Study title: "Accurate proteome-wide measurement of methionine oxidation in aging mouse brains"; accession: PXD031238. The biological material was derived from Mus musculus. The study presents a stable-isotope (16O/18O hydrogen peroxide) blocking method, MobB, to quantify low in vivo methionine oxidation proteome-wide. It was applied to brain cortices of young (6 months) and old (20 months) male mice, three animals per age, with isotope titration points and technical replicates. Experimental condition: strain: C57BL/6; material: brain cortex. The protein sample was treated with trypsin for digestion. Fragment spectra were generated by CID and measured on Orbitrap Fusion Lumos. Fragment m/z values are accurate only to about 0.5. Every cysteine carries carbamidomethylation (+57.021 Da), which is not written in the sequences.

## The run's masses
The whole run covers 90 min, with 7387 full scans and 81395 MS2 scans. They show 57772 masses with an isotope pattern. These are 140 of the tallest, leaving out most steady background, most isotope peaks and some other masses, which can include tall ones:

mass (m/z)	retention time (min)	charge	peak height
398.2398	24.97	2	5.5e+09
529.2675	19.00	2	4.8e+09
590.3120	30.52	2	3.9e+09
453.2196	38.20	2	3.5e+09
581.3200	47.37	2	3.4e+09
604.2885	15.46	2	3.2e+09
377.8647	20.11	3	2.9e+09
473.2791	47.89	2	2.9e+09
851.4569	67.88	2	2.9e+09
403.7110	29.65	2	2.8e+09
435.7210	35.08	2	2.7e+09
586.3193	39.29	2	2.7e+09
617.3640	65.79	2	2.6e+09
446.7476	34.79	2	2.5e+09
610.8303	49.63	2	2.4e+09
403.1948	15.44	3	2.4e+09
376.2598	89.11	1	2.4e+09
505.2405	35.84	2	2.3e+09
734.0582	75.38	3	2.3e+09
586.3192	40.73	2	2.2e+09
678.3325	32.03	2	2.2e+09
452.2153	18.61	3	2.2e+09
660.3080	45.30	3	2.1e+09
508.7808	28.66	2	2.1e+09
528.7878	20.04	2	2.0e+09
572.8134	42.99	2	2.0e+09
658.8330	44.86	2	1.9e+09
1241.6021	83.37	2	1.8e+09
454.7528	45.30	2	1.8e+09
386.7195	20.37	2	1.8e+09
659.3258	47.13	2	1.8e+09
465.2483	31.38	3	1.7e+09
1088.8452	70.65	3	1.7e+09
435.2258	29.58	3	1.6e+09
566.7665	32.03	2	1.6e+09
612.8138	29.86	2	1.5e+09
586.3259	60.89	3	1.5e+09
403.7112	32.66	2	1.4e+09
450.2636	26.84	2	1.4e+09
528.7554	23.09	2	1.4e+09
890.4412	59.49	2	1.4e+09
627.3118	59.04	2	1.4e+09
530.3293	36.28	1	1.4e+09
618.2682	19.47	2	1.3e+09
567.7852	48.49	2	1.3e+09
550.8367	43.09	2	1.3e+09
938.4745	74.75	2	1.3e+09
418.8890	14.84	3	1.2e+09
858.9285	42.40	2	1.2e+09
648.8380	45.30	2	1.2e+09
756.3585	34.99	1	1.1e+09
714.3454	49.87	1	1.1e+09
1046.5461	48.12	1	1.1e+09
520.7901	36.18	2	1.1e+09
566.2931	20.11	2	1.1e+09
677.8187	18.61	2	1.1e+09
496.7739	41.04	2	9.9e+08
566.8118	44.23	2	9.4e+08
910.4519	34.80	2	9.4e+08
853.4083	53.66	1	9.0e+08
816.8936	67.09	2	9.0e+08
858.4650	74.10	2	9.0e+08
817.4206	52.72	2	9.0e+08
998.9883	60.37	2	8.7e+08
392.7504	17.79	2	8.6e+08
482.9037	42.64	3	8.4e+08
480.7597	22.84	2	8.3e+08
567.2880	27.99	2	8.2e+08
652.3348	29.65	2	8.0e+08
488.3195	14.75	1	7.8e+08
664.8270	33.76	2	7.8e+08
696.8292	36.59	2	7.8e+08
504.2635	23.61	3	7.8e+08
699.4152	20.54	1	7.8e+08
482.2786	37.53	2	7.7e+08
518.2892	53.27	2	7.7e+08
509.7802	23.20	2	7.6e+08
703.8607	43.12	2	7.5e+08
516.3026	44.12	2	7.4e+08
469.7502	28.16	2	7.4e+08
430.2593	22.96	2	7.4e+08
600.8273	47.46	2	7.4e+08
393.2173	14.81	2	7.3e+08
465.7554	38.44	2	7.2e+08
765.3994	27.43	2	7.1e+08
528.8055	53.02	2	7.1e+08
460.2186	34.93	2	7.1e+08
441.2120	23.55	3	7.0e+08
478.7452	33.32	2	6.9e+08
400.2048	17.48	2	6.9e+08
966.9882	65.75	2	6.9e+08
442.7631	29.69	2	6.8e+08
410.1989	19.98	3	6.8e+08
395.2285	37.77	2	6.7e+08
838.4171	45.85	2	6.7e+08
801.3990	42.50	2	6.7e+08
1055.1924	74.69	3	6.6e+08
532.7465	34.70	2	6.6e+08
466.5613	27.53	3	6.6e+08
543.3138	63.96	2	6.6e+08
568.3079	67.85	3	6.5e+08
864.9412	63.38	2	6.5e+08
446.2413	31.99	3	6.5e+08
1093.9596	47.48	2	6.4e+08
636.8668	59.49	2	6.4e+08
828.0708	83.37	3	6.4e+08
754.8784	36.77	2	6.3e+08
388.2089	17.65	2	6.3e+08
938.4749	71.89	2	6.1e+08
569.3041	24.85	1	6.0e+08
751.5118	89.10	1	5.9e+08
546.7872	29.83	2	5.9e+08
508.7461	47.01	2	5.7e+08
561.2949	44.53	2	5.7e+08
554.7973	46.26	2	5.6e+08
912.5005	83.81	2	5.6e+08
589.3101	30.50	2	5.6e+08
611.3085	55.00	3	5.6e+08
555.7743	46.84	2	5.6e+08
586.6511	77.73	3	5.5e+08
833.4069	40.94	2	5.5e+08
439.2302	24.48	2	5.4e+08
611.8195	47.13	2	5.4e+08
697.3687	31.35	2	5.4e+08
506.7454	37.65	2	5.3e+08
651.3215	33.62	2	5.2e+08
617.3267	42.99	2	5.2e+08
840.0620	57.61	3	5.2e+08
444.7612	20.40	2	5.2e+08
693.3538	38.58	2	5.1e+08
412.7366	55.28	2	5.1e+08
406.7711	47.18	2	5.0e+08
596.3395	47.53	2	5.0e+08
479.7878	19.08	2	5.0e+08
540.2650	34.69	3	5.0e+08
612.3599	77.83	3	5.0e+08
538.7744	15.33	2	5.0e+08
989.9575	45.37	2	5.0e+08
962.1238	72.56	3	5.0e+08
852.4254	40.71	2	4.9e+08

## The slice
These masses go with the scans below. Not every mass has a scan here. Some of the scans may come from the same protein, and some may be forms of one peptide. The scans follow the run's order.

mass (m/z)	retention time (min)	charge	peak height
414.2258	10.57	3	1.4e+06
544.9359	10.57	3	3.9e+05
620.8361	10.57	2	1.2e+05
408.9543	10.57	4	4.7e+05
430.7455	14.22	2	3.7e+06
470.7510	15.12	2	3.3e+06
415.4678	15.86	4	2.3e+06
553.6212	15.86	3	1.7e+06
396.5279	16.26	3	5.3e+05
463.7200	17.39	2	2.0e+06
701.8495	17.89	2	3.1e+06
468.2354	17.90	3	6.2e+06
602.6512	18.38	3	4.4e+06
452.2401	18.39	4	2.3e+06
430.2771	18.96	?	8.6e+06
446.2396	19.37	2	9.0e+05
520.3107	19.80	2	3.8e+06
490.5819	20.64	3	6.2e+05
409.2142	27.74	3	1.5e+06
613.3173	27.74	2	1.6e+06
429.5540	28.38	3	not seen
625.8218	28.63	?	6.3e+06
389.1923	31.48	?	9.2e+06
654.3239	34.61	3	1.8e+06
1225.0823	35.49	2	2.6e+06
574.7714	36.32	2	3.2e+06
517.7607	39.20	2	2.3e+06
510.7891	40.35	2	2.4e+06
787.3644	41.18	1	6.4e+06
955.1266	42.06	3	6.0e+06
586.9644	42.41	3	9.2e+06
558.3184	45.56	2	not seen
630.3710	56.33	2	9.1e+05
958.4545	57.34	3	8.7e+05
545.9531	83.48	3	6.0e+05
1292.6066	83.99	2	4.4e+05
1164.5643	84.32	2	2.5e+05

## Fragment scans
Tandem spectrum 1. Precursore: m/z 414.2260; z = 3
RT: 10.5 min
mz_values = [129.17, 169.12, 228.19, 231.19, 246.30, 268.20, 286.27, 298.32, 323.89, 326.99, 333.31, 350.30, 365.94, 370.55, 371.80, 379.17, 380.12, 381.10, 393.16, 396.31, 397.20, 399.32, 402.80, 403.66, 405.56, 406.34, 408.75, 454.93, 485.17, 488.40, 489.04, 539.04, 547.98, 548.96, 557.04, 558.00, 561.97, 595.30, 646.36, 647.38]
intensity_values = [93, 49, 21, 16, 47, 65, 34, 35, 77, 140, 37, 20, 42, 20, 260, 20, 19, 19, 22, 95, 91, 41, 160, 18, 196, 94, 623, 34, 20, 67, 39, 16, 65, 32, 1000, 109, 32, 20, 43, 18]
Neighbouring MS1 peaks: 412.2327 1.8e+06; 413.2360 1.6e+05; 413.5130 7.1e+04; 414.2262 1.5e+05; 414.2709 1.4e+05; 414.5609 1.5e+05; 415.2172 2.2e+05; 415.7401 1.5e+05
What each peak is:
ion	m/z
y3 +VSK	333.31
y6 +PTD	646.36
y6++	323.89
y10++	488.40
y11++ +H	557.04
y11+++	371.80
b6	595.30
b6++	298.32
b9++ +PTD	454.93
y1-H2O	129.17
y6 isotope	647.38
ID: KHGGSKPTDVSK
P(correct): 0.99
From: Protein piccolo (Pclo, Q9QYX7)

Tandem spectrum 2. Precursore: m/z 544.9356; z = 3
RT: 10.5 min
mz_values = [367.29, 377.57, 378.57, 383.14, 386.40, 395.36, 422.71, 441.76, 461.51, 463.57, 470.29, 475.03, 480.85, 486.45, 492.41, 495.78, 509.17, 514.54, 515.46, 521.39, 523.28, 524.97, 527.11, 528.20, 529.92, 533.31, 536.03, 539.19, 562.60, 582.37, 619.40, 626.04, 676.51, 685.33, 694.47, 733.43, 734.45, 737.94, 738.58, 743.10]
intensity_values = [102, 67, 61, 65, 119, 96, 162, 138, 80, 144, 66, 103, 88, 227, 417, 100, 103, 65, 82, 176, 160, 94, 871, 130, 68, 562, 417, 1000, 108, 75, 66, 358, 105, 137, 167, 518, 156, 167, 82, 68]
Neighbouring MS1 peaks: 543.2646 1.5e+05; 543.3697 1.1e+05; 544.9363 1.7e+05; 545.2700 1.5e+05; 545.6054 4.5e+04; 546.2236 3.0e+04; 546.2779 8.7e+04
What each peak is:
ion	m/z
y6	619.40
y7 +G	676.51
y8 +G	733.43
y8++	367.29
y10++ +SQ	475.03
y12++ +SQ	582.37
y13++ +S	626.04
y14++ +H	694.47
y14+++	463.57
y15++ +S	737.94
y15+++	492.41
b4	383.14
b5 +S	470.29
b7 +SQ	685.33
b12++	536.03
y11-H2O++	529.92
y8 isotope	734.45
ID: ASSHSSQSQGGGSVTKK
P(correct): 0.99
From: Prelamin-A/C (Lmna, P48678)

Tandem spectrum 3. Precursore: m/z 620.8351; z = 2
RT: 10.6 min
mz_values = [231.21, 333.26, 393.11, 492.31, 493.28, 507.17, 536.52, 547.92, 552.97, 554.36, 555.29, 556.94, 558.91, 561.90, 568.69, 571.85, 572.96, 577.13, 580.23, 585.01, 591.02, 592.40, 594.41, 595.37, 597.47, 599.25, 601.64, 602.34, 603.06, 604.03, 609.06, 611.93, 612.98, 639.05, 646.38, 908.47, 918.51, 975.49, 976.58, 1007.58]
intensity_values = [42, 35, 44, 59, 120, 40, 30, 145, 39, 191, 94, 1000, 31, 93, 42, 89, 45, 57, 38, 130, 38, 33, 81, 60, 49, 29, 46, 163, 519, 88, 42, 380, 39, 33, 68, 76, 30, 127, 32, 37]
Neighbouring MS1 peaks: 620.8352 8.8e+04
Same neutral mass as scan 1, in a different charge state and at about the same time. Shared peaks include that scan's y3, y6 and y11++.
What each peak is:
ion	m/z
y3 +VSK	333.26
y6 +PTD	646.38
y9 +GSK	918.51
y10 +G	975.49
y11++ +H	556.94
b9	908.47
b10 +V	1007.58
b11++ or y11-H2O++	547.92
p-H2O++	611.93
y10 isotope	976.58
ID: KHGGSKPTDVSK
P(correct): 0.99
From: Protein piccolo (Pclo, Q9QYX7)

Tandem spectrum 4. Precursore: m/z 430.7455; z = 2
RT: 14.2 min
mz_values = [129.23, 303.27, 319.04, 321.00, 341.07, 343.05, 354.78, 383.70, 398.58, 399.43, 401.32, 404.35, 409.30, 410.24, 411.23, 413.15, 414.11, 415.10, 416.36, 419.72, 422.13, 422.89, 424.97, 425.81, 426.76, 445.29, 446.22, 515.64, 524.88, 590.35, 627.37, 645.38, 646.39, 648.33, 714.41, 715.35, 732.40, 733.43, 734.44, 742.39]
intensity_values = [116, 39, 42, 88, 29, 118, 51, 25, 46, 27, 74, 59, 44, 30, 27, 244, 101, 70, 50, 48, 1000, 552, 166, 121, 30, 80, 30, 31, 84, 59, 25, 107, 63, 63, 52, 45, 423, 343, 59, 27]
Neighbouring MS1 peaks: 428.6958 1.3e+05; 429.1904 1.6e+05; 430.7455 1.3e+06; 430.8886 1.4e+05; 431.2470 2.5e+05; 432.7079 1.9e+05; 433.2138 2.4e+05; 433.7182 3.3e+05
What each peak is:
ion	m/z
y4	445.29
y6 +SL	645.38
y7 +S	732.40
b3 +KSS	303.27
b4 +L	416.36
y1-H2O	129.23
p-H2O++	422.13
y4 isotope	446.22
ID: KSSLPNSK
P(correct): 0.99
From: Receptor-type tyrosine-protein phosphatase delta (Ptprd, Q64487)

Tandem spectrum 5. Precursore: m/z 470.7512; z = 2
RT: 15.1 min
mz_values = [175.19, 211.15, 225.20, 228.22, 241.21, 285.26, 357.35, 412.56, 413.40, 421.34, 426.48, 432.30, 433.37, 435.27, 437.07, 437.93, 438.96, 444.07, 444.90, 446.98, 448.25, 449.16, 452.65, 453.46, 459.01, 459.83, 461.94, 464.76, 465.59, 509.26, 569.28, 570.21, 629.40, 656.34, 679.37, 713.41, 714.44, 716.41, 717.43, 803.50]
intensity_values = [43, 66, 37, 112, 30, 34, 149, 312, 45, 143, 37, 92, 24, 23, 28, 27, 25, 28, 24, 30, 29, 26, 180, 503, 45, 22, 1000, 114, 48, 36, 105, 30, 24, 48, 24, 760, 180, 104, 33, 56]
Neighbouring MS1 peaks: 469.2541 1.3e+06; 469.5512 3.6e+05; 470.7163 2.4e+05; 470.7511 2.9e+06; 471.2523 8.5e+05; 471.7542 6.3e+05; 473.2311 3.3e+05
What each peak is:
ion	m/z
y1 +R	175.19
y4 +GLS	432.30
y5 +H	569.28
y6 +S	656.34
y7 +G	713.41
y8++ +Q	421.34
b2 +VQ	228.22
b5 +GSH	509.26
b7 +GL	679.37
b2-NH3	211.15
y7++ or y3-H2O	357.35
p-H2O++	461.94
y4 isotope	433.37
y5 isotope	570.21
y7 isotope	714.44
ID: VQGSHGLSR
P(correct): 0.99
From: Tectonin beta-propeller repeat-containing protein 1 (Tecpr1, Q80VP0)

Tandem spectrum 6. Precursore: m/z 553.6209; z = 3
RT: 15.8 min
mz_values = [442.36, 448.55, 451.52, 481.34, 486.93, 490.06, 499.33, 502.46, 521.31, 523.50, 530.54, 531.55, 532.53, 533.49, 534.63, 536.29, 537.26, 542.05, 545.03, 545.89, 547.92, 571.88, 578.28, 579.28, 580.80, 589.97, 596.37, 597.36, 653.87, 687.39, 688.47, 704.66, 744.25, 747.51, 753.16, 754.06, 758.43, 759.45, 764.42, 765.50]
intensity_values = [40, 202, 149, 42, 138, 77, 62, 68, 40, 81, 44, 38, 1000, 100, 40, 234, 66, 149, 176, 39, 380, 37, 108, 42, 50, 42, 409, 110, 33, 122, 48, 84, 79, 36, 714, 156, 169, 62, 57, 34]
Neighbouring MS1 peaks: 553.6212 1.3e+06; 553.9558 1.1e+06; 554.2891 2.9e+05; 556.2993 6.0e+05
What each peak is:
ion	m/z
y5	499.33
y7 +ST	687.39
y8 +A	758.43
y9++ +H	448.55
y11++ +PA	532.53
y12++ +D	589.97
y13++ +K	653.87
y14++ +T	704.66
y15++ +P	753.16
b6	596.37
b8 +PA	764.42
b9++ +H	451.52
b10++ +A	486.93
b6-H2O	578.28
p-H2O+++	547.92
b6 isotope	597.36
y7 isotope	688.47
y8 isotope	759.45
b8 isotope	765.50
ID: GPPTKDPAHASTPPGTK
P(correct): 0.99
From: non-specific serine/threonine protein kinase (Wnk2, E9QM73)

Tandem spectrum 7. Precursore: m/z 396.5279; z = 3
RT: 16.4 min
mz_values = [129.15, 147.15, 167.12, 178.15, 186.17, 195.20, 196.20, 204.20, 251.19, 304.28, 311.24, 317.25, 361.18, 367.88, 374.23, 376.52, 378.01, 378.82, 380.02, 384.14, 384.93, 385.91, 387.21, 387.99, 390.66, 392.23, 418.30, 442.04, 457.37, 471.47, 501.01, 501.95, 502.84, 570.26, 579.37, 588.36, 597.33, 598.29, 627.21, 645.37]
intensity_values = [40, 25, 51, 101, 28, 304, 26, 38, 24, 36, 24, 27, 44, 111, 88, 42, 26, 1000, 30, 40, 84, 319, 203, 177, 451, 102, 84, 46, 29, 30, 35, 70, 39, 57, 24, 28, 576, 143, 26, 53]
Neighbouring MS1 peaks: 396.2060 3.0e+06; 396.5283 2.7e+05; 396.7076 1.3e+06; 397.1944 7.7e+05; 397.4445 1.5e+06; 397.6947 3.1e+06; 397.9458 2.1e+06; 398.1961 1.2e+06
What each peak is: none
ID: unassigned

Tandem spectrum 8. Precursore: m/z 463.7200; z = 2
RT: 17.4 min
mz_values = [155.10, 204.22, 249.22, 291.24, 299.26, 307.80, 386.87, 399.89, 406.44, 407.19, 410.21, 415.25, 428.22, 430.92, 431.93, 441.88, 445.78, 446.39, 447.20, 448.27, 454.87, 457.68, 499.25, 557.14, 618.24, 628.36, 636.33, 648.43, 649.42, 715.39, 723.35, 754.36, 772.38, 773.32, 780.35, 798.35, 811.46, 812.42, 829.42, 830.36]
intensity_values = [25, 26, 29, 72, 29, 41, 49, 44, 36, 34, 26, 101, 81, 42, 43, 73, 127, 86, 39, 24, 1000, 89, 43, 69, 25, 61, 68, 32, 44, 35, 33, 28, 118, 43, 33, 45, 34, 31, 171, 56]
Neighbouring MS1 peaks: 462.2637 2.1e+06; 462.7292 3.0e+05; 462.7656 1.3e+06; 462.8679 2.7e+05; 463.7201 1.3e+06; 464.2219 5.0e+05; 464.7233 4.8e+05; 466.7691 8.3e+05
What each peak is:
ion	m/z
y2 +GK	204.22
y3 +S	291.24
y4 +H	428.22
y6 +AE	628.36
y7 +S	715.39
y8 +G	772.38
y9 +G	829.42
y9++	415.25
b2 +PG	155.10
b4 +GS	299.26
b6 +AE	499.25
b7 +H	636.33
b8 +S	723.35
b9 +G	780.35
y4-H2O	410.21
y8-H2O	754.36
y9-H2O	811.46
b7-H2O	618.24
p-H2O++	454.87
y8 isotope	773.32
y9 isotope	830.36
ID: PGGSAEHSGK
P(correct): 0.99
From: Protein piccolo (Pclo, Q9QYX7)

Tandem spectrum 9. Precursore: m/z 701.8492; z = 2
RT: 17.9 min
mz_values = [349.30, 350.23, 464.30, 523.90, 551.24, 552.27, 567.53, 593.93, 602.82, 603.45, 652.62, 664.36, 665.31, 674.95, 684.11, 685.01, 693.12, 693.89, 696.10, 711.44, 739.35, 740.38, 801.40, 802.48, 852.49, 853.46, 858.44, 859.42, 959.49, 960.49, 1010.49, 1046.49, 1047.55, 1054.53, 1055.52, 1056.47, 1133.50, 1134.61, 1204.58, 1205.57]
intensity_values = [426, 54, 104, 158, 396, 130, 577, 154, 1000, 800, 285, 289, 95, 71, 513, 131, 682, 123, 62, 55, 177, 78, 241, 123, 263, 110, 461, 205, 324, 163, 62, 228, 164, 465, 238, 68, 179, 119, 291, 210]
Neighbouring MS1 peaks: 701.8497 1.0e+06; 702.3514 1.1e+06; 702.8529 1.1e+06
What each peak is:
ion	m/z
y3 +SSR	349.30
y4 +D	464.30
y5 +S	551.24
y6 +L	664.36
y7 +H	801.40
y8 +G	858.44
y9 +T	959.49
y10 +S	1046.49
y10++	523.90
y11 +S	1133.50
y11++	567.53
y12 +A	1204.58
y12++	602.82
y13++ +V	652.62
b8	739.35
b9 +L	852.49
b11 +SD	1054.53
y12-H2O++	593.93
a8	711.44
p-H2O++	693.12
y3 isotope	350.23
y5 isotope	552.27
y6 isotope	665.31
b8 isotope	740.38
y7 isotope	802.48
b9 isotope	853.46
y8 isotope	859.42
y9 isotope	960.49
y10 isotope	1047.55
b11 isotope	1055.52
y11 isotope	1134.61
y12 isotope	1205.57
ID: VVASSTGHLSDSSR
P(correct): 0.99
From: non-specific serine/threonine protein kinase (Wnk2, E9QM73)

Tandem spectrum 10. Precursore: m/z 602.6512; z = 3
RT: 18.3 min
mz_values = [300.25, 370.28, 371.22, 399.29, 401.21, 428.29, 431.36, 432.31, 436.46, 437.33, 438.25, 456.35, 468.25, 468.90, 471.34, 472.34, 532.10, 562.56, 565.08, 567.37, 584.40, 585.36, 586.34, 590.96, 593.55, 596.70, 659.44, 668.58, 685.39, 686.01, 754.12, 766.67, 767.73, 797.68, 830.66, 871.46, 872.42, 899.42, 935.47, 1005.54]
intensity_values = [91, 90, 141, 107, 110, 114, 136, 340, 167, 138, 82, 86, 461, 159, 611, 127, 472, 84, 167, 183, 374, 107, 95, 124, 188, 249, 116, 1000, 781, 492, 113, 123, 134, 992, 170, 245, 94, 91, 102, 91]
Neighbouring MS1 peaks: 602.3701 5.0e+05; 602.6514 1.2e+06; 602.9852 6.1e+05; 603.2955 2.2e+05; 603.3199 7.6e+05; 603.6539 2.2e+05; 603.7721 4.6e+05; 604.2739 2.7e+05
What each peak is:
ion	m/z
y4	471.34
y7++ +SKD	401.21
y13++	685.39
y14++ +H	754.12
y15++ +S	797.68
y15+++	532.10
b3 +IVS	300.25
b10	1005.54
b13++ +SKD	668.58
b15++ +PV	766.67
b16++ +Q	830.66
b13-H2O++	659.44
p-H2O+++	596.70
y4 isotope	472.34
ID: IVSHPGPTSESKDPVQK
P(correct): 0.99
From: Protein piccolo (Pclo, Q9QYX7)

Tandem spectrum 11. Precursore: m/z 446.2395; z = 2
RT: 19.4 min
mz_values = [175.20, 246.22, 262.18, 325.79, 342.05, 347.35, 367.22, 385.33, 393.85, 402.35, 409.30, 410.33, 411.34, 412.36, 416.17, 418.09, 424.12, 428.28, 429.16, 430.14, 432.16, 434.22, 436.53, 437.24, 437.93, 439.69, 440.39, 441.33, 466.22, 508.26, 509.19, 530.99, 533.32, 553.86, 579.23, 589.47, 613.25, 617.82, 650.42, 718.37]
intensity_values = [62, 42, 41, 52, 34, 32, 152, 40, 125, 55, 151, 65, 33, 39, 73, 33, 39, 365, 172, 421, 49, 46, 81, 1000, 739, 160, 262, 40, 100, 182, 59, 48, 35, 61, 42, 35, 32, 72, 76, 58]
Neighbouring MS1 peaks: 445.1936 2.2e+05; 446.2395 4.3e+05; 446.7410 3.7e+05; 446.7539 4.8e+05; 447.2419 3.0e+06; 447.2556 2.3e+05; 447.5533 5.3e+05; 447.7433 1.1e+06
What each peak is:
ion	m/z
y1 +R	175.20
y2 +S	262.18
y3 +M(ox)	409.30
y4 +V	508.26
y5 +A	579.23
y6 +A	650.42
b4-NH3	367.22
b5-NH3	466.22
p-H2O++	437.24
y4 isotope	509.19
ID: QIAAVM(ox)SR
P(correct): 0.99
From: Protein piccolo (Pclo, Q9QYX7)

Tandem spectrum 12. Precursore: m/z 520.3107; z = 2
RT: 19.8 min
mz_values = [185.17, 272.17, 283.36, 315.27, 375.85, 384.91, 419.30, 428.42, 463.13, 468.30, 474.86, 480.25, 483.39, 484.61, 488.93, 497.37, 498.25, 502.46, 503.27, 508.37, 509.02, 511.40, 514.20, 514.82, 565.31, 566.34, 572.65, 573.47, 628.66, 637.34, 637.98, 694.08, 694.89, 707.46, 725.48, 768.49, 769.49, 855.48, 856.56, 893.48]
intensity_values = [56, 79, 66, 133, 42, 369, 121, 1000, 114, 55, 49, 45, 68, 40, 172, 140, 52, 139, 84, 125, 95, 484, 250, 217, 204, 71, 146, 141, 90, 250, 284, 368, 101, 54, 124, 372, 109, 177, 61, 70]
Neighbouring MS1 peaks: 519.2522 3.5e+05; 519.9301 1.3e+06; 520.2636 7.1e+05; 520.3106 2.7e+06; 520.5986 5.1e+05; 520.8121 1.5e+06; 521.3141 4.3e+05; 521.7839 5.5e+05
What each peak is:
ion	m/z
y3 +PAK	315.27
y7	768.49
y7++	384.91
y8 +S	855.48
y8++	428.42
b2 +AL	185.17
b3 +S	272.17
b5 +PV	468.30
b7 +KE	725.48
b9 +PA	893.48
y7-H2O++	375.85
y8-H2O++	419.30
b7-H2O	707.46
p-H2O++	511.40
y7 isotope	769.49
y8 isotope	856.56
ID: ALSPVKEPAK
P(correct): 0.99
From: Synaptopodin (Synpo, Q8CC35)

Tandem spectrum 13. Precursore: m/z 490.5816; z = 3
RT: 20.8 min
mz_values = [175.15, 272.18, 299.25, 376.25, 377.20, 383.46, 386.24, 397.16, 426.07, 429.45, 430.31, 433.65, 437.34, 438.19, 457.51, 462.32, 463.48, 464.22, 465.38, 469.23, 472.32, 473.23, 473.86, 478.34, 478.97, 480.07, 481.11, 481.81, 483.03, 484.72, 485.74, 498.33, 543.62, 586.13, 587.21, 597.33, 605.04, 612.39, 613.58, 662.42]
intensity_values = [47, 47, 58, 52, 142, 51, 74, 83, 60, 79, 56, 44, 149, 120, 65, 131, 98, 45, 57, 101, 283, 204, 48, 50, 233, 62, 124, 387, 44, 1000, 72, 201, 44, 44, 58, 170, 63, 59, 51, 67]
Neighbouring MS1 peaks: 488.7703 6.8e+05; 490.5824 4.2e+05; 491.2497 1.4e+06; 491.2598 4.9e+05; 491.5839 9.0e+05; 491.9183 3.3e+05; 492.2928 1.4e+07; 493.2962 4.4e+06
What each peak is:
ion	m/z
y3 +YSK	397.16
y4 +T	498.33
y5 +V	597.33
b3 +KAV	299.25
b4 +S	386.24
b6 +PE	612.39
b8++ +NM(ox)	437.34
b5-H2O	465.38
p-H2O+++	484.72
ID: KAVSPENM(ox)VTYSK
P(correct): 0.99
From: OX-2 membrane glycoprotein (Cd200, O54901)

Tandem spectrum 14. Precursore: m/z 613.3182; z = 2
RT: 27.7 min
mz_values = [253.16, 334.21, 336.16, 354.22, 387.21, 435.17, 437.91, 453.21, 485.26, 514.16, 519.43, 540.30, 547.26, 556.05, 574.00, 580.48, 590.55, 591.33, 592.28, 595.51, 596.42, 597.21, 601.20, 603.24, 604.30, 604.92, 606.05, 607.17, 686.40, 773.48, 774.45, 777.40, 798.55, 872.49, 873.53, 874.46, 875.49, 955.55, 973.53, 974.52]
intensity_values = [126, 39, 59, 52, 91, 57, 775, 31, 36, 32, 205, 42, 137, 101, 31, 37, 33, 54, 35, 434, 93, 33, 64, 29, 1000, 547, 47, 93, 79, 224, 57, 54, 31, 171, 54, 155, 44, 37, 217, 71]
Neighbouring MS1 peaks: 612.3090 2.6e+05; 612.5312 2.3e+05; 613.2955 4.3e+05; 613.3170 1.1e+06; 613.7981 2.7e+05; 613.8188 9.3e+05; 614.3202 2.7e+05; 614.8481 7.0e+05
What each peak is:
ion	m/z
y7	686.40
y8 +S	773.48
y8++	387.21
y9 +V	872.49
y10 +T	973.53
y11++ +H	556.05
b2 +DH	253.16
b3 +T	354.22
b4 +V	453.21
b5 +S	540.30
y10-H2O	955.55
b3-H2O	336.16
b4-H2O	435.17
p-H2O++	604.30
y8 isotope	774.45
y9 isotope	873.53
y10 isotope	974.52
ID: DHTVSGNGLGIR
P(correct): 0.99
From: Protein piccolo (Pclo, Q9QYX7)

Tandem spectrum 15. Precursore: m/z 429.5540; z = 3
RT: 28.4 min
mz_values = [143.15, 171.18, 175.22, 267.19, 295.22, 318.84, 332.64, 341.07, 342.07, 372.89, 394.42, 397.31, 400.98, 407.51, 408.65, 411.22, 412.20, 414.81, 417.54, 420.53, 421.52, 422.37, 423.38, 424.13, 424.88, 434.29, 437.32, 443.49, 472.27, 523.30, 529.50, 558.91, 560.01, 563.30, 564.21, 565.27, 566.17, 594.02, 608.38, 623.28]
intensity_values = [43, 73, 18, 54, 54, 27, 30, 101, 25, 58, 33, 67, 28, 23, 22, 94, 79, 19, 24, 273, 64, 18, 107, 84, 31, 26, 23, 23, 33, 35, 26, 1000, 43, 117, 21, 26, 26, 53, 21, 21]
What each peak is:
ion	m/z
y1 +R	175.22
y3 +YV	437.32
y5 +GE	623.28
y9++	523.30
y10++ +A	558.91
y11++ +V	608.38
b2 +AV	171.18
b6	565.27
b4-H2O	295.22
a2	143.15
ID: AVAAHDVGEYVR
P(correct): 0.99
From: V-type proton ATPase subunit H (Atp6v1h, Q8BVE3)

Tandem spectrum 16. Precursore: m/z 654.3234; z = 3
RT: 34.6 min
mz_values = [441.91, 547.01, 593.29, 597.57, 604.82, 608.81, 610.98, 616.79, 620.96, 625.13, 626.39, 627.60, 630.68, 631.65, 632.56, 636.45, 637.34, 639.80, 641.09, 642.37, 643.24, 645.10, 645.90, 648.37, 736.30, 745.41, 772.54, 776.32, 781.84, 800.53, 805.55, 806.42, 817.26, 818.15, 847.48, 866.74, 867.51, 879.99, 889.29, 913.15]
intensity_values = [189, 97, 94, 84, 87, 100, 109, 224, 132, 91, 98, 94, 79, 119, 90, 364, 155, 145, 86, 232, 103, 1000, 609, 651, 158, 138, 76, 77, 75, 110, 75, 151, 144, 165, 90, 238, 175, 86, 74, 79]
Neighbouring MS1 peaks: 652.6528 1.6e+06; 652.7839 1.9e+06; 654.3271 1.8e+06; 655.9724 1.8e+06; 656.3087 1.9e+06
What each peak is:
ion	m/z
y8	847.48
y12++	636.45
y14++ or b14++	736.30
ID: ESRDVTQPQAEGTAKEGR with an M+2 precursor
P(correct): 0.30
From: Protein piccolo (Pclo, Q9QYX7), if the peptide is right

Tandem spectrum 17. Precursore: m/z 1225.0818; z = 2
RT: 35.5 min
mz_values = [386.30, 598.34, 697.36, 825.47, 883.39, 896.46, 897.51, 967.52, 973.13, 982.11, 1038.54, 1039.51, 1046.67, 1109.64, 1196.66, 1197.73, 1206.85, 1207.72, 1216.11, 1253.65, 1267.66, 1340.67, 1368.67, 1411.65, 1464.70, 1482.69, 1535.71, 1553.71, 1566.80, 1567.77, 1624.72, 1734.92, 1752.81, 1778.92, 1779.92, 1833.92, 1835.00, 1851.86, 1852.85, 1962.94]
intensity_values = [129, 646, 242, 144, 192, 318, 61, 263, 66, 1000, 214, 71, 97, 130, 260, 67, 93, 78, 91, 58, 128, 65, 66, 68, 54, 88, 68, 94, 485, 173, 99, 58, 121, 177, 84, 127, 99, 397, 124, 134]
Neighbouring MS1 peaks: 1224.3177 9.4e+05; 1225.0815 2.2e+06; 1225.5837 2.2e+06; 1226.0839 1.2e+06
What each peak is:
ion	m/z
y4	386.30
y6 +PD	598.34
y7 +V	697.36
y8 +Q	825.47
y9 +A	896.46
y10 +A	967.52
y11 +A	1038.54
y12 +A	1109.64
y13 +S	1196.66
y14 +A	1267.66
y15 +T	1368.67
y17 +PT	1566.80
y19 +PD	1778.92
y21 +PS	1962.94
y21++	982.11
y22++ +E	1046.67
b9	883.39
b13	1253.65
b14 +S	1340.67
b15 +A	1411.65
b16 +A	1482.69
b17 +A	1553.71
b18 +A	1624.72
b19 +Q	1752.81
b20 +V	1851.86
y21-H2O++	973.13
b16-H2O	1464.70
b17-H2O	1535.71
b19-H2O	1734.92
b20-H2O	1833.92
p-H2O++	1216.11
y9 isotope	897.51
y11 isotope	1039.51
y13 isotope	1197.73
y17 isotope	1567.77
y19 isotope	1779.92
b20-H2O isotope	1835.00
b20 isotope	1852.85
ID: AGTQEPSPDPTTASAAAAQVPDGGPR
P(correct): 0.99
From: non-specific serine/threonine protein kinase (Wnk2, E9QM73)

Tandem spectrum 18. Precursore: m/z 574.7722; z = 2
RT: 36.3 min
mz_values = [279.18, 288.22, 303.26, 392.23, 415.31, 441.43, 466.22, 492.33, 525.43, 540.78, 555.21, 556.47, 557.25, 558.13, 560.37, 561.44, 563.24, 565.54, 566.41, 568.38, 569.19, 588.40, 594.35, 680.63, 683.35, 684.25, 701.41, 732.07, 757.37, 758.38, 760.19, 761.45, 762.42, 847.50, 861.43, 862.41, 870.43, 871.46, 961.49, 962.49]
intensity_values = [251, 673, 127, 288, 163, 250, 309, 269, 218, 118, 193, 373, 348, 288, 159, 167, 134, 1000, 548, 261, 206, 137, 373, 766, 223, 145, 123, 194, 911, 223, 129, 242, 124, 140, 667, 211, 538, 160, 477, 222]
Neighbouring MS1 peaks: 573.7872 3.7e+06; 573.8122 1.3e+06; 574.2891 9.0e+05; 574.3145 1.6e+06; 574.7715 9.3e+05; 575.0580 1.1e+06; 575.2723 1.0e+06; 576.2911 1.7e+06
What each peak is:
ion	m/z
y2 +QR	303.26
y3 +Y	466.22
y4 +Q	594.35
y5 +Y	757.37
y6 +I	870.43
b2 +YD	279.18
b3 +I	392.23
b4 +Y	555.21
b5 +Q	683.35
p-H2O++	565.54
y5 isotope	758.38
y6 isotope	871.46
ID: YDIYQYQR
P(correct): 0.99
From: Metabotropic glutamate receptor 4 (Grm4, Q68EF4)

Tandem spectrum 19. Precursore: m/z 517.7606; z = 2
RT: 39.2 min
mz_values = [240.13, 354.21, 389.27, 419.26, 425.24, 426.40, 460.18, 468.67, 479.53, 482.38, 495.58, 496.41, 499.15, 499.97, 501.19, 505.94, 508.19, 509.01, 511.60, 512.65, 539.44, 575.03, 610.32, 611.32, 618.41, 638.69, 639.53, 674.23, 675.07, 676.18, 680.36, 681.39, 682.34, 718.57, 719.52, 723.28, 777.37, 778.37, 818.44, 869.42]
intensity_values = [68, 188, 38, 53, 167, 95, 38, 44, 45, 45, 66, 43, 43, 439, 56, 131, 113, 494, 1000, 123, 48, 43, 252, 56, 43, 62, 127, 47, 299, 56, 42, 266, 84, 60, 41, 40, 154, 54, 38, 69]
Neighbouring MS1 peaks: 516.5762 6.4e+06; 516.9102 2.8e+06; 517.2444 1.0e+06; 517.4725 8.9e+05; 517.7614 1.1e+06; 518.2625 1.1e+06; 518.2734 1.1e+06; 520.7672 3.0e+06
What each peak is:
ion	m/z
y3 +STF	354.21
y4 +A	425.24
y7 +PSA	680.36
y8 +P	777.37
b6	539.44
b7 +A	610.32
b8 +A	681.39
b10 +ST	869.42
b3-H2O	240.13
p-H2O++	509.01
b7 isotope	611.32
b8 isotope	682.34
y8 isotope	778.37
ID: VSAPPSAASTF
P(correct): 0.99
From: Synaptopodin (Synpo, Q8CC35)

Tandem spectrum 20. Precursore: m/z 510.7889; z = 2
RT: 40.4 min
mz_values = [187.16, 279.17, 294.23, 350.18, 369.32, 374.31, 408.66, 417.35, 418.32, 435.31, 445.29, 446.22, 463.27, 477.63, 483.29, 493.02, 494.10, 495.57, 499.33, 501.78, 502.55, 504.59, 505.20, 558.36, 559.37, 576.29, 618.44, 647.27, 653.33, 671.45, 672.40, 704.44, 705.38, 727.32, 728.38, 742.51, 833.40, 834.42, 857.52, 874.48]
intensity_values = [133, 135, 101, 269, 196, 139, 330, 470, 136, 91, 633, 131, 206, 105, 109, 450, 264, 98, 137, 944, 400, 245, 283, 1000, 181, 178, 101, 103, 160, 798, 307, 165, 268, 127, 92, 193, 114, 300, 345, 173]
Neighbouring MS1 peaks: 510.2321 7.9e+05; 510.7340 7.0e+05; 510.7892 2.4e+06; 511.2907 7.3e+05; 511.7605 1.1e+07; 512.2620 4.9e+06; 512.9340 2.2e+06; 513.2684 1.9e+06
What each peak is:
ion	m/z
y3 +VQK	374.31
y4 +A	445.29
y5 +L	558.36
y6 +L	671.45
y7 +A	742.51
y8 +N(deam)	857.52
b2 +YN(deam)	279.17
b3 +A	350.18
b4 +L	463.27
b5 +L	576.29
b6 +A	647.27
b8 +VQ	874.48
p-H2O++	501.78
y5 isotope	559.37
y6 isotope	672.40
ID: YN(deam)ALLAVQK
P(correct): 0.99
From: V-type proton ATPase subunit H (Atp6v1h, Q8BVE3)

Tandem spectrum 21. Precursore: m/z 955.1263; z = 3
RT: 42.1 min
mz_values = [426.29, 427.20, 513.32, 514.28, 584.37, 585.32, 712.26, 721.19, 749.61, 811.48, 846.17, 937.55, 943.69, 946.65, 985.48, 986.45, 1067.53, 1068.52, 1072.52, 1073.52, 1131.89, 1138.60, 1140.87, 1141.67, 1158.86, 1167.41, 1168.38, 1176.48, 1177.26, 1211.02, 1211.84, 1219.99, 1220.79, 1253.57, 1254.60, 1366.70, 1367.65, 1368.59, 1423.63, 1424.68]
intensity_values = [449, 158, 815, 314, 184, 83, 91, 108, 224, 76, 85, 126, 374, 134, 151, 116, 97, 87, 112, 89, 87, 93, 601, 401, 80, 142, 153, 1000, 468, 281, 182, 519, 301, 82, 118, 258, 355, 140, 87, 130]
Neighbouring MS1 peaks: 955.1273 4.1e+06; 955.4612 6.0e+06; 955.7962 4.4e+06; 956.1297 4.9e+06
What each peak is:
ion	m/z
y4	426.29
y5 +S	513.32
y6 +A	584.37
y8 +NL	811.48
y14++	721.19
y15++ +G	749.61
b11	1067.53
b12 +A	1138.60
b13 +D	1253.57
b14 +L	1366.70
b15 +G	1423.63
b23++	1140.87
b24++ +A	1176.48
b25++ +S	1219.99
b18-H2O++	846.17
y4 isotope	427.20
y5 isotope	514.28
y6 isotope	585.32
ID: LPSGPTEAEGQADLGPSTSEQNLASPGPR
P(correct): 0.90
From: C2 calcium-dependent domain-containing protein 4C (C2cd4c, Q5HZI2)

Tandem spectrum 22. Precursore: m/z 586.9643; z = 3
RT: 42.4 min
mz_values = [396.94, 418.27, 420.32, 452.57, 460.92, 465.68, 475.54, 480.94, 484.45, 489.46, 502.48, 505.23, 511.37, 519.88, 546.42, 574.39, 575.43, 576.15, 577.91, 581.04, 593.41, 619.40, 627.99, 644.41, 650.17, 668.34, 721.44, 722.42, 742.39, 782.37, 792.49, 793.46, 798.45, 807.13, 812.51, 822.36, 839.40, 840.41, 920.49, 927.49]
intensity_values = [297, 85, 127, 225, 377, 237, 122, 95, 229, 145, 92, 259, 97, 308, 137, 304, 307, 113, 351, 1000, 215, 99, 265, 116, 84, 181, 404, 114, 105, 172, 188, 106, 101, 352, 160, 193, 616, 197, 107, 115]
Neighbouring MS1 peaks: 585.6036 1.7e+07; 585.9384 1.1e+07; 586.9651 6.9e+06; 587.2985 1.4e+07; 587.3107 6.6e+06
What each peak is:
ion	m/z
y4	418.27
y5 +S	505.23
y6 +Y	668.34
y7 +N	782.37
y8 +G	839.40
y8++	420.32
y9++ +Q	484.45
y10++ +A	519.88
y11++ +F	593.41
y12++ +L	650.17
y14++ +NA	742.39
b5	574.39
b6 +F	721.44
b7 +A	792.49
b7++	396.94
b8 +Q	920.49
b8++	460.92
b9++ +G	489.46
b10++ +N	546.42
b11++ +Y	627.99
b15++	807.13
y8-NH3	822.36
p-H2O+++	581.04
b6 isotope	722.42
b7 isotope	793.46
y8 isotope	840.41
ID: KFNALFAQGNYSEAAK
P(correct): 0.99
From: Clathrin heavy chain 1 (Cltc, Q68FD5)

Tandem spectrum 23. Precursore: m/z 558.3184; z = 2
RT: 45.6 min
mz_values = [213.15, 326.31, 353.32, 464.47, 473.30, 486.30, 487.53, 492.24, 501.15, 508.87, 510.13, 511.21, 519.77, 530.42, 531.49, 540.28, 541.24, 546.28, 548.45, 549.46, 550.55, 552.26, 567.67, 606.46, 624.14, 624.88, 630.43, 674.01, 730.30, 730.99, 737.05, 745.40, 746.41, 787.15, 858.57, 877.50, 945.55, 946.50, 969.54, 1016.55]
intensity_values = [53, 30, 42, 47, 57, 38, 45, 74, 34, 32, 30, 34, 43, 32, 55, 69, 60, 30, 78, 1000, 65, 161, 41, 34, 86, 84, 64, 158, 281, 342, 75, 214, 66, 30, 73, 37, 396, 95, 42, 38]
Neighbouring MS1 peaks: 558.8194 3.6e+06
What each peak is:
ion	m/z
y5	531.49
y6 +V	630.43
y7 +D	745.40
y8 +L	858.57
y9 +S	945.55
y9++	473.30
y10 +A	1016.55
y10++	508.87
b5	486.30
b10	969.54
b4-H2O	353.32
p-H2O++	549.46
y7 isotope	746.41
y9 isotope	946.50
ID: VASLDVDGVIK
P(correct): 0.99
From: WD repeat-containing protein 91 (Wdr91, Q7TMQ7)

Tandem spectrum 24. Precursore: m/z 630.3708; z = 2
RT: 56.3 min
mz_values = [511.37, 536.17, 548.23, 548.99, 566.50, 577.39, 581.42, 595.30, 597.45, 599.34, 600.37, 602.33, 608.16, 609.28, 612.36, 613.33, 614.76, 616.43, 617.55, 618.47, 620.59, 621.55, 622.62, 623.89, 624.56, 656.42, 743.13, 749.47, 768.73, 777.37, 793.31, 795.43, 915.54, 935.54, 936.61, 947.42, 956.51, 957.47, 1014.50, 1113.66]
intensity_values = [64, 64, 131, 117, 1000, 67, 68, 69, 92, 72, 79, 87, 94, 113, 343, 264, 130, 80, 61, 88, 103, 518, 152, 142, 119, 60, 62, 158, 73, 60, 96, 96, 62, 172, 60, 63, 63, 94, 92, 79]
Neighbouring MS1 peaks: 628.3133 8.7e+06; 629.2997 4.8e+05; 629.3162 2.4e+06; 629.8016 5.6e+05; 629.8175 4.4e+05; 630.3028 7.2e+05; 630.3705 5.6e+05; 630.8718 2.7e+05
What each peak is:
ion	m/z
y6	749.47
y8 +SV	935.54
y10++ +PV	566.50
b6	511.37
b9 +YQL	915.54
b10 +V	1014.50
b7-H2O	656.42
p-H2O++	621.55
y8 isotope	936.61
ID: GAPVSVYQLVVK
P(correct): 0.99
From: Receptor-type tyrosine-protein phosphatase T (Ptprt, Q99M80)

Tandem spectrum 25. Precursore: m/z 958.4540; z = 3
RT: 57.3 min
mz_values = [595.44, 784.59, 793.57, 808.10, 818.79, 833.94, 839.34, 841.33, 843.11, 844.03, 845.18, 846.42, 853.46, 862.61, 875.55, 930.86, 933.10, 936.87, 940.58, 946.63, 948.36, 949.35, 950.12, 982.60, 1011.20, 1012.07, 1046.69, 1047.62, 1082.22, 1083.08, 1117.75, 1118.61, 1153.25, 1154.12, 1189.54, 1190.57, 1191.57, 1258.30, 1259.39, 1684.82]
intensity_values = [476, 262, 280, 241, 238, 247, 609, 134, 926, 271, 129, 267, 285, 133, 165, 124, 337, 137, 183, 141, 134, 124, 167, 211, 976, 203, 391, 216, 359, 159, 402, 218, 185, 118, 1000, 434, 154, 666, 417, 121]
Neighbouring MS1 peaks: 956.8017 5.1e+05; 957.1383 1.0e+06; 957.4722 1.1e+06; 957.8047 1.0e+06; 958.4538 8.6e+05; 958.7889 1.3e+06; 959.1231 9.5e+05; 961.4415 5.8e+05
What each peak is:
ion	m/z
y9	948.36
y12 +PSG	1189.54
y12++	595.44
y17++	808.10
y19++ +D(na)L	933.10
y20++ +V	982.60
y21++ +G	1011.20
y22++ +A	1046.69
y23++ +A	1082.22
y24++ +A	1117.75
y25++ +A	1153.25
y27++ +PL	1258.30
b10	853.46
b18++	793.57
b19 +V	1684.82
b19++	843.11
b18-H2O++	784.59
b19-H2O++	833.94
y12 isotope	1190.57
ID: DGDAPLAAAAGVDLPGTAVPSGQEDATTAGR with a sodium ion in place of a proton (+21.982 Da); the site is not settled
P(correct): 0.40
From: Solute carrier family 12, member 2 (Slc12a2, E9QM38), if the peptide is right

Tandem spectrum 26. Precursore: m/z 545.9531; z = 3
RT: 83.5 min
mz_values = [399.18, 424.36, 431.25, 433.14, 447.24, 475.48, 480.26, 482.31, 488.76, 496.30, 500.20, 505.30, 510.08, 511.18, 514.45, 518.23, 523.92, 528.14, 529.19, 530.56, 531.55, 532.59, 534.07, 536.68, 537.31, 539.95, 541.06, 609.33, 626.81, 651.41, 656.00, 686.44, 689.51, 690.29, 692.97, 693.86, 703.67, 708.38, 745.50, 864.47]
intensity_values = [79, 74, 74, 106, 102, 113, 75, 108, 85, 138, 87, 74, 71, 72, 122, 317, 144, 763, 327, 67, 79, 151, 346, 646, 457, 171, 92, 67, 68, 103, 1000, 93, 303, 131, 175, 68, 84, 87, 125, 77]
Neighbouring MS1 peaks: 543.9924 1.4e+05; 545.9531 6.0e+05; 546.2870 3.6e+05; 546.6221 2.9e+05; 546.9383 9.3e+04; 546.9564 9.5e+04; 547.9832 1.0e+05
What each peak is:
ion	m/z
y4	496.30
y5 +L	609.33
y6 +V	708.38
y9++ +ILE	532.59
y13++	703.67
b7	686.44
b10++ +LEV	514.45
b10-H2O++	505.30
ID: ETGDGIILEVLDAYK
P(correct): 0.90
From: Protein piccolo (Pclo, Q9QYX7)

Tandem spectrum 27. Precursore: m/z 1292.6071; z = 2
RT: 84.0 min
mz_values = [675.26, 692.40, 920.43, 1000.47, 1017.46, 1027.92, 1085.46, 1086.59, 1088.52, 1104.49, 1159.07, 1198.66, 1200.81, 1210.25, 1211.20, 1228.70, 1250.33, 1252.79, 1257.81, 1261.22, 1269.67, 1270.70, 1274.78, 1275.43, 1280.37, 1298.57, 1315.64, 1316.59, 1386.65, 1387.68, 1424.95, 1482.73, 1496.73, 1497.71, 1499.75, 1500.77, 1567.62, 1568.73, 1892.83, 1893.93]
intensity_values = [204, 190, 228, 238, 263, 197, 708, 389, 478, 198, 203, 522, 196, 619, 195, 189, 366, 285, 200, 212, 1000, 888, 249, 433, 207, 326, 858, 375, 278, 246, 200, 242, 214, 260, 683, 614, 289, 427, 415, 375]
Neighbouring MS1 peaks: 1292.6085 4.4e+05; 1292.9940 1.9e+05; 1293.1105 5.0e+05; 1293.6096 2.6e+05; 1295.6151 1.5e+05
What each peak is:
ion	m/z
y9	1085.46
y10 +I	1198.66
y11 +A	1269.67
y13 +NI	1496.73
y14 +A	1567.62
y17 +PDI	1892.83
b6	692.40
b9 +PDI	1017.46
b10 +A	1088.52
b12 +NI	1315.64
b13 +A	1386.65
b14 +I	1499.75
b6-NH3	675.26
b9-NH3	1000.47
b12-NH3	1298.57
b14-NH3	1482.73
b15-H2O	1568.73
y9 isotope	1086.59
y11 isotope	1270.70
b12 isotope	1316.59
b13 isotope	1387.68
b14 isotope	1500.77
y17 isotope	1893.93
ID: LDNYDAPDIANIAISNELFEEAF
P(correct): 0.90
From: Clathrin heavy chain 1 (Cltc, Q68FD5)

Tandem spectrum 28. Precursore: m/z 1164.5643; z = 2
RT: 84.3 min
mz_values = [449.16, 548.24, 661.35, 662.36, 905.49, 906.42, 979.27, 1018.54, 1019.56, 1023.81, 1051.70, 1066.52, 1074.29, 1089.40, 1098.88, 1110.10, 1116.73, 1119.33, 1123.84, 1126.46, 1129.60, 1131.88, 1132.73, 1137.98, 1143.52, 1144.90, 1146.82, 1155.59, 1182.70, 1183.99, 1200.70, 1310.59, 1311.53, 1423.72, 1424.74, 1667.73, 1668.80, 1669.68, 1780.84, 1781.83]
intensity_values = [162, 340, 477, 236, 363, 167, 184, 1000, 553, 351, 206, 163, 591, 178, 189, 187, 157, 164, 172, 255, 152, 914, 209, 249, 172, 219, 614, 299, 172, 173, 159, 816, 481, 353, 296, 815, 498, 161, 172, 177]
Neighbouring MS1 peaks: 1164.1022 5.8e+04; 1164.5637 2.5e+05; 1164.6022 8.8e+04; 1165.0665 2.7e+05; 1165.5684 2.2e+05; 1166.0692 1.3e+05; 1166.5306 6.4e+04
What each peak is:
ion	m/z
y10	1126.46
y12 +PS	1310.59
y13 +L	1423.72
y15 +PF	1667.73
y16 +L	1780.84
b3 +DWF	449.16
b4 +V	548.24
b5 +L	661.35
b7 +PF	905.49
b8 +L	1018.54
p-H2O++	1155.59
b5 isotope	662.36
b7 isotope	906.42
b8 isotope	1019.56
y12 isotope	1311.53
y13 isotope	1424.74
y15 isotope	1668.80
y16 isotope	1781.83
ID: DWFVLPFLPSPDTNPTFATY
P(correct): 0.90
From: WD repeat-containing protein 91 (Wdr91, Q7TMQ7)

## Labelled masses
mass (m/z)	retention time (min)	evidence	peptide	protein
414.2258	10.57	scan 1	KHGGSKPTDVSK	Pclo
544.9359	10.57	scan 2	ASSHSSQSQGGGSVTKK	Lmna
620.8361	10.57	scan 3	KHGGSKPTDVSK	Pclo
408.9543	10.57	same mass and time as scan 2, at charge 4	ASSHSSQSQGGGSVTKK	Lmna
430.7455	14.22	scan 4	KSSLPNSK	Ptprd
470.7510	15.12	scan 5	VQGSHGLSR	Tecpr1
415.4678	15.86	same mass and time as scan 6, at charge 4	GPPTKDPAHASTPPGTK	Wnk2
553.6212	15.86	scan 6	GPPTKDPAHASTPPGTK	Wnk2
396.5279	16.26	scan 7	no label	-
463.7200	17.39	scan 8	PGGSAEHSGK	Pclo
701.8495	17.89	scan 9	VVASSTGHLSDSSR	Wnk2
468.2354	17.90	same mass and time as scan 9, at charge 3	VVASSTGHLSDSSR	Wnk2
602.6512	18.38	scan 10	IVSHPGPTSESKDPVQK	Pclo
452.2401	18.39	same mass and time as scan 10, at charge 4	IVSHPGPTSESKDPVQK	Pclo
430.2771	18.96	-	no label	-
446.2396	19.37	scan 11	QIAAVM(ox)SR	Pclo
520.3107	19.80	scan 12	ALSPVKEPAK	Synpo
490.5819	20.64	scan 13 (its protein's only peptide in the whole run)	KAVSPENM(ox)VTYSK	Cd200 (rests on one peptide)
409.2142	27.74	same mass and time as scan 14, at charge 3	DHTVSGNGLGIR	Pclo
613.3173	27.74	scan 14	DHTVSGNGLGIR	Pclo
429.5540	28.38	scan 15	AVAAHDVGEYVR	Atp6v1h
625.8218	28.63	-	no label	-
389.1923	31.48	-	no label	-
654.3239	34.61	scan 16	ESRDVTQPQAEGTAKEGR with an M+2 precursor (only a guess)	Pclo, if the peptide is right
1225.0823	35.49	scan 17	AGTQEPSPDPTTASAAAAQVPDGGPR	Wnk2
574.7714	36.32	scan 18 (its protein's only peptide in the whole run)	YDIYQYQR	Grm4 (rests on one peptide)
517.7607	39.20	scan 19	VSAPPSAASTF	Synpo
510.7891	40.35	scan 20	YN(deam)ALLAVQK	Atp6v1h
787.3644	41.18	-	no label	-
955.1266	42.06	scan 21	LPSGPTEAEGQADLGPSTSEQNLASPGPR	C2cd4c
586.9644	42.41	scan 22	KFNALFAQGNYSEAAK	Cltc
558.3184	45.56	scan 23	VASLDVDGVIK	Wdr91
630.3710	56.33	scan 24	GAPVSVYQLVVK	Ptprt
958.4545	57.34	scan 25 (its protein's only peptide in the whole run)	DGDAPLAAAAGVDLPGTAVPSGQEDATTAGR + a sodium ion in place of a proton (+21.982 Da) (site open) (only a guess)	Slc12a2, if the peptide is right (rests on one peptide)
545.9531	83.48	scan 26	ETGDGIILEVLDAYK	Pclo
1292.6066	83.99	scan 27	LDNYDAPDIANIAISNELFEEAF	Cltc
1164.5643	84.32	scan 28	DWFVLPFLPSPDTNPTFATY	Wdr91

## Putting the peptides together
- Scans 1, 3, 8, 10, 11, 14 and 26: 6 peptides of Protein piccolo (Pclo, Q9QYX7). These scans cover residues 52-59, 773-789, 2240-2254, 4433-4444, 4467-4476 and 4605-4616 of its 5068 residues. Scan 16 may belong here too.
- Scans 6, 9 and 17: 3 peptides of non-specific serine/threonine protein kinase (Wnk2, E9QM73). These scans cover residues 119-144 and 1914-1944 of its 2213 residues.
- Scans 12 and 19: 2 peptides of Synaptopodin (Synpo, Q8CC35). These scans cover residues 392-402 and 803-812 of its 929 residues.
- Scans 15 and 20: 2 peptides of V-type proton ATPase subunit H (Atp6v1h, Q8BVE3). These scans cover residues 408-419 and 450-458 of its 483 residues.
- Scans 22 and 27: 2 peptides of Clathrin heavy chain 1 (Cltc, Q68FD5). These scans cover residues 367-382 and 1047-1069 of its 1675 residues.
- Scans 23 and 28: 2 peptides of WD repeat-containing protein 91 (Wdr91, Q7TMQ7). These scans cover residues 127-146 and 424-434 of its 748 residues.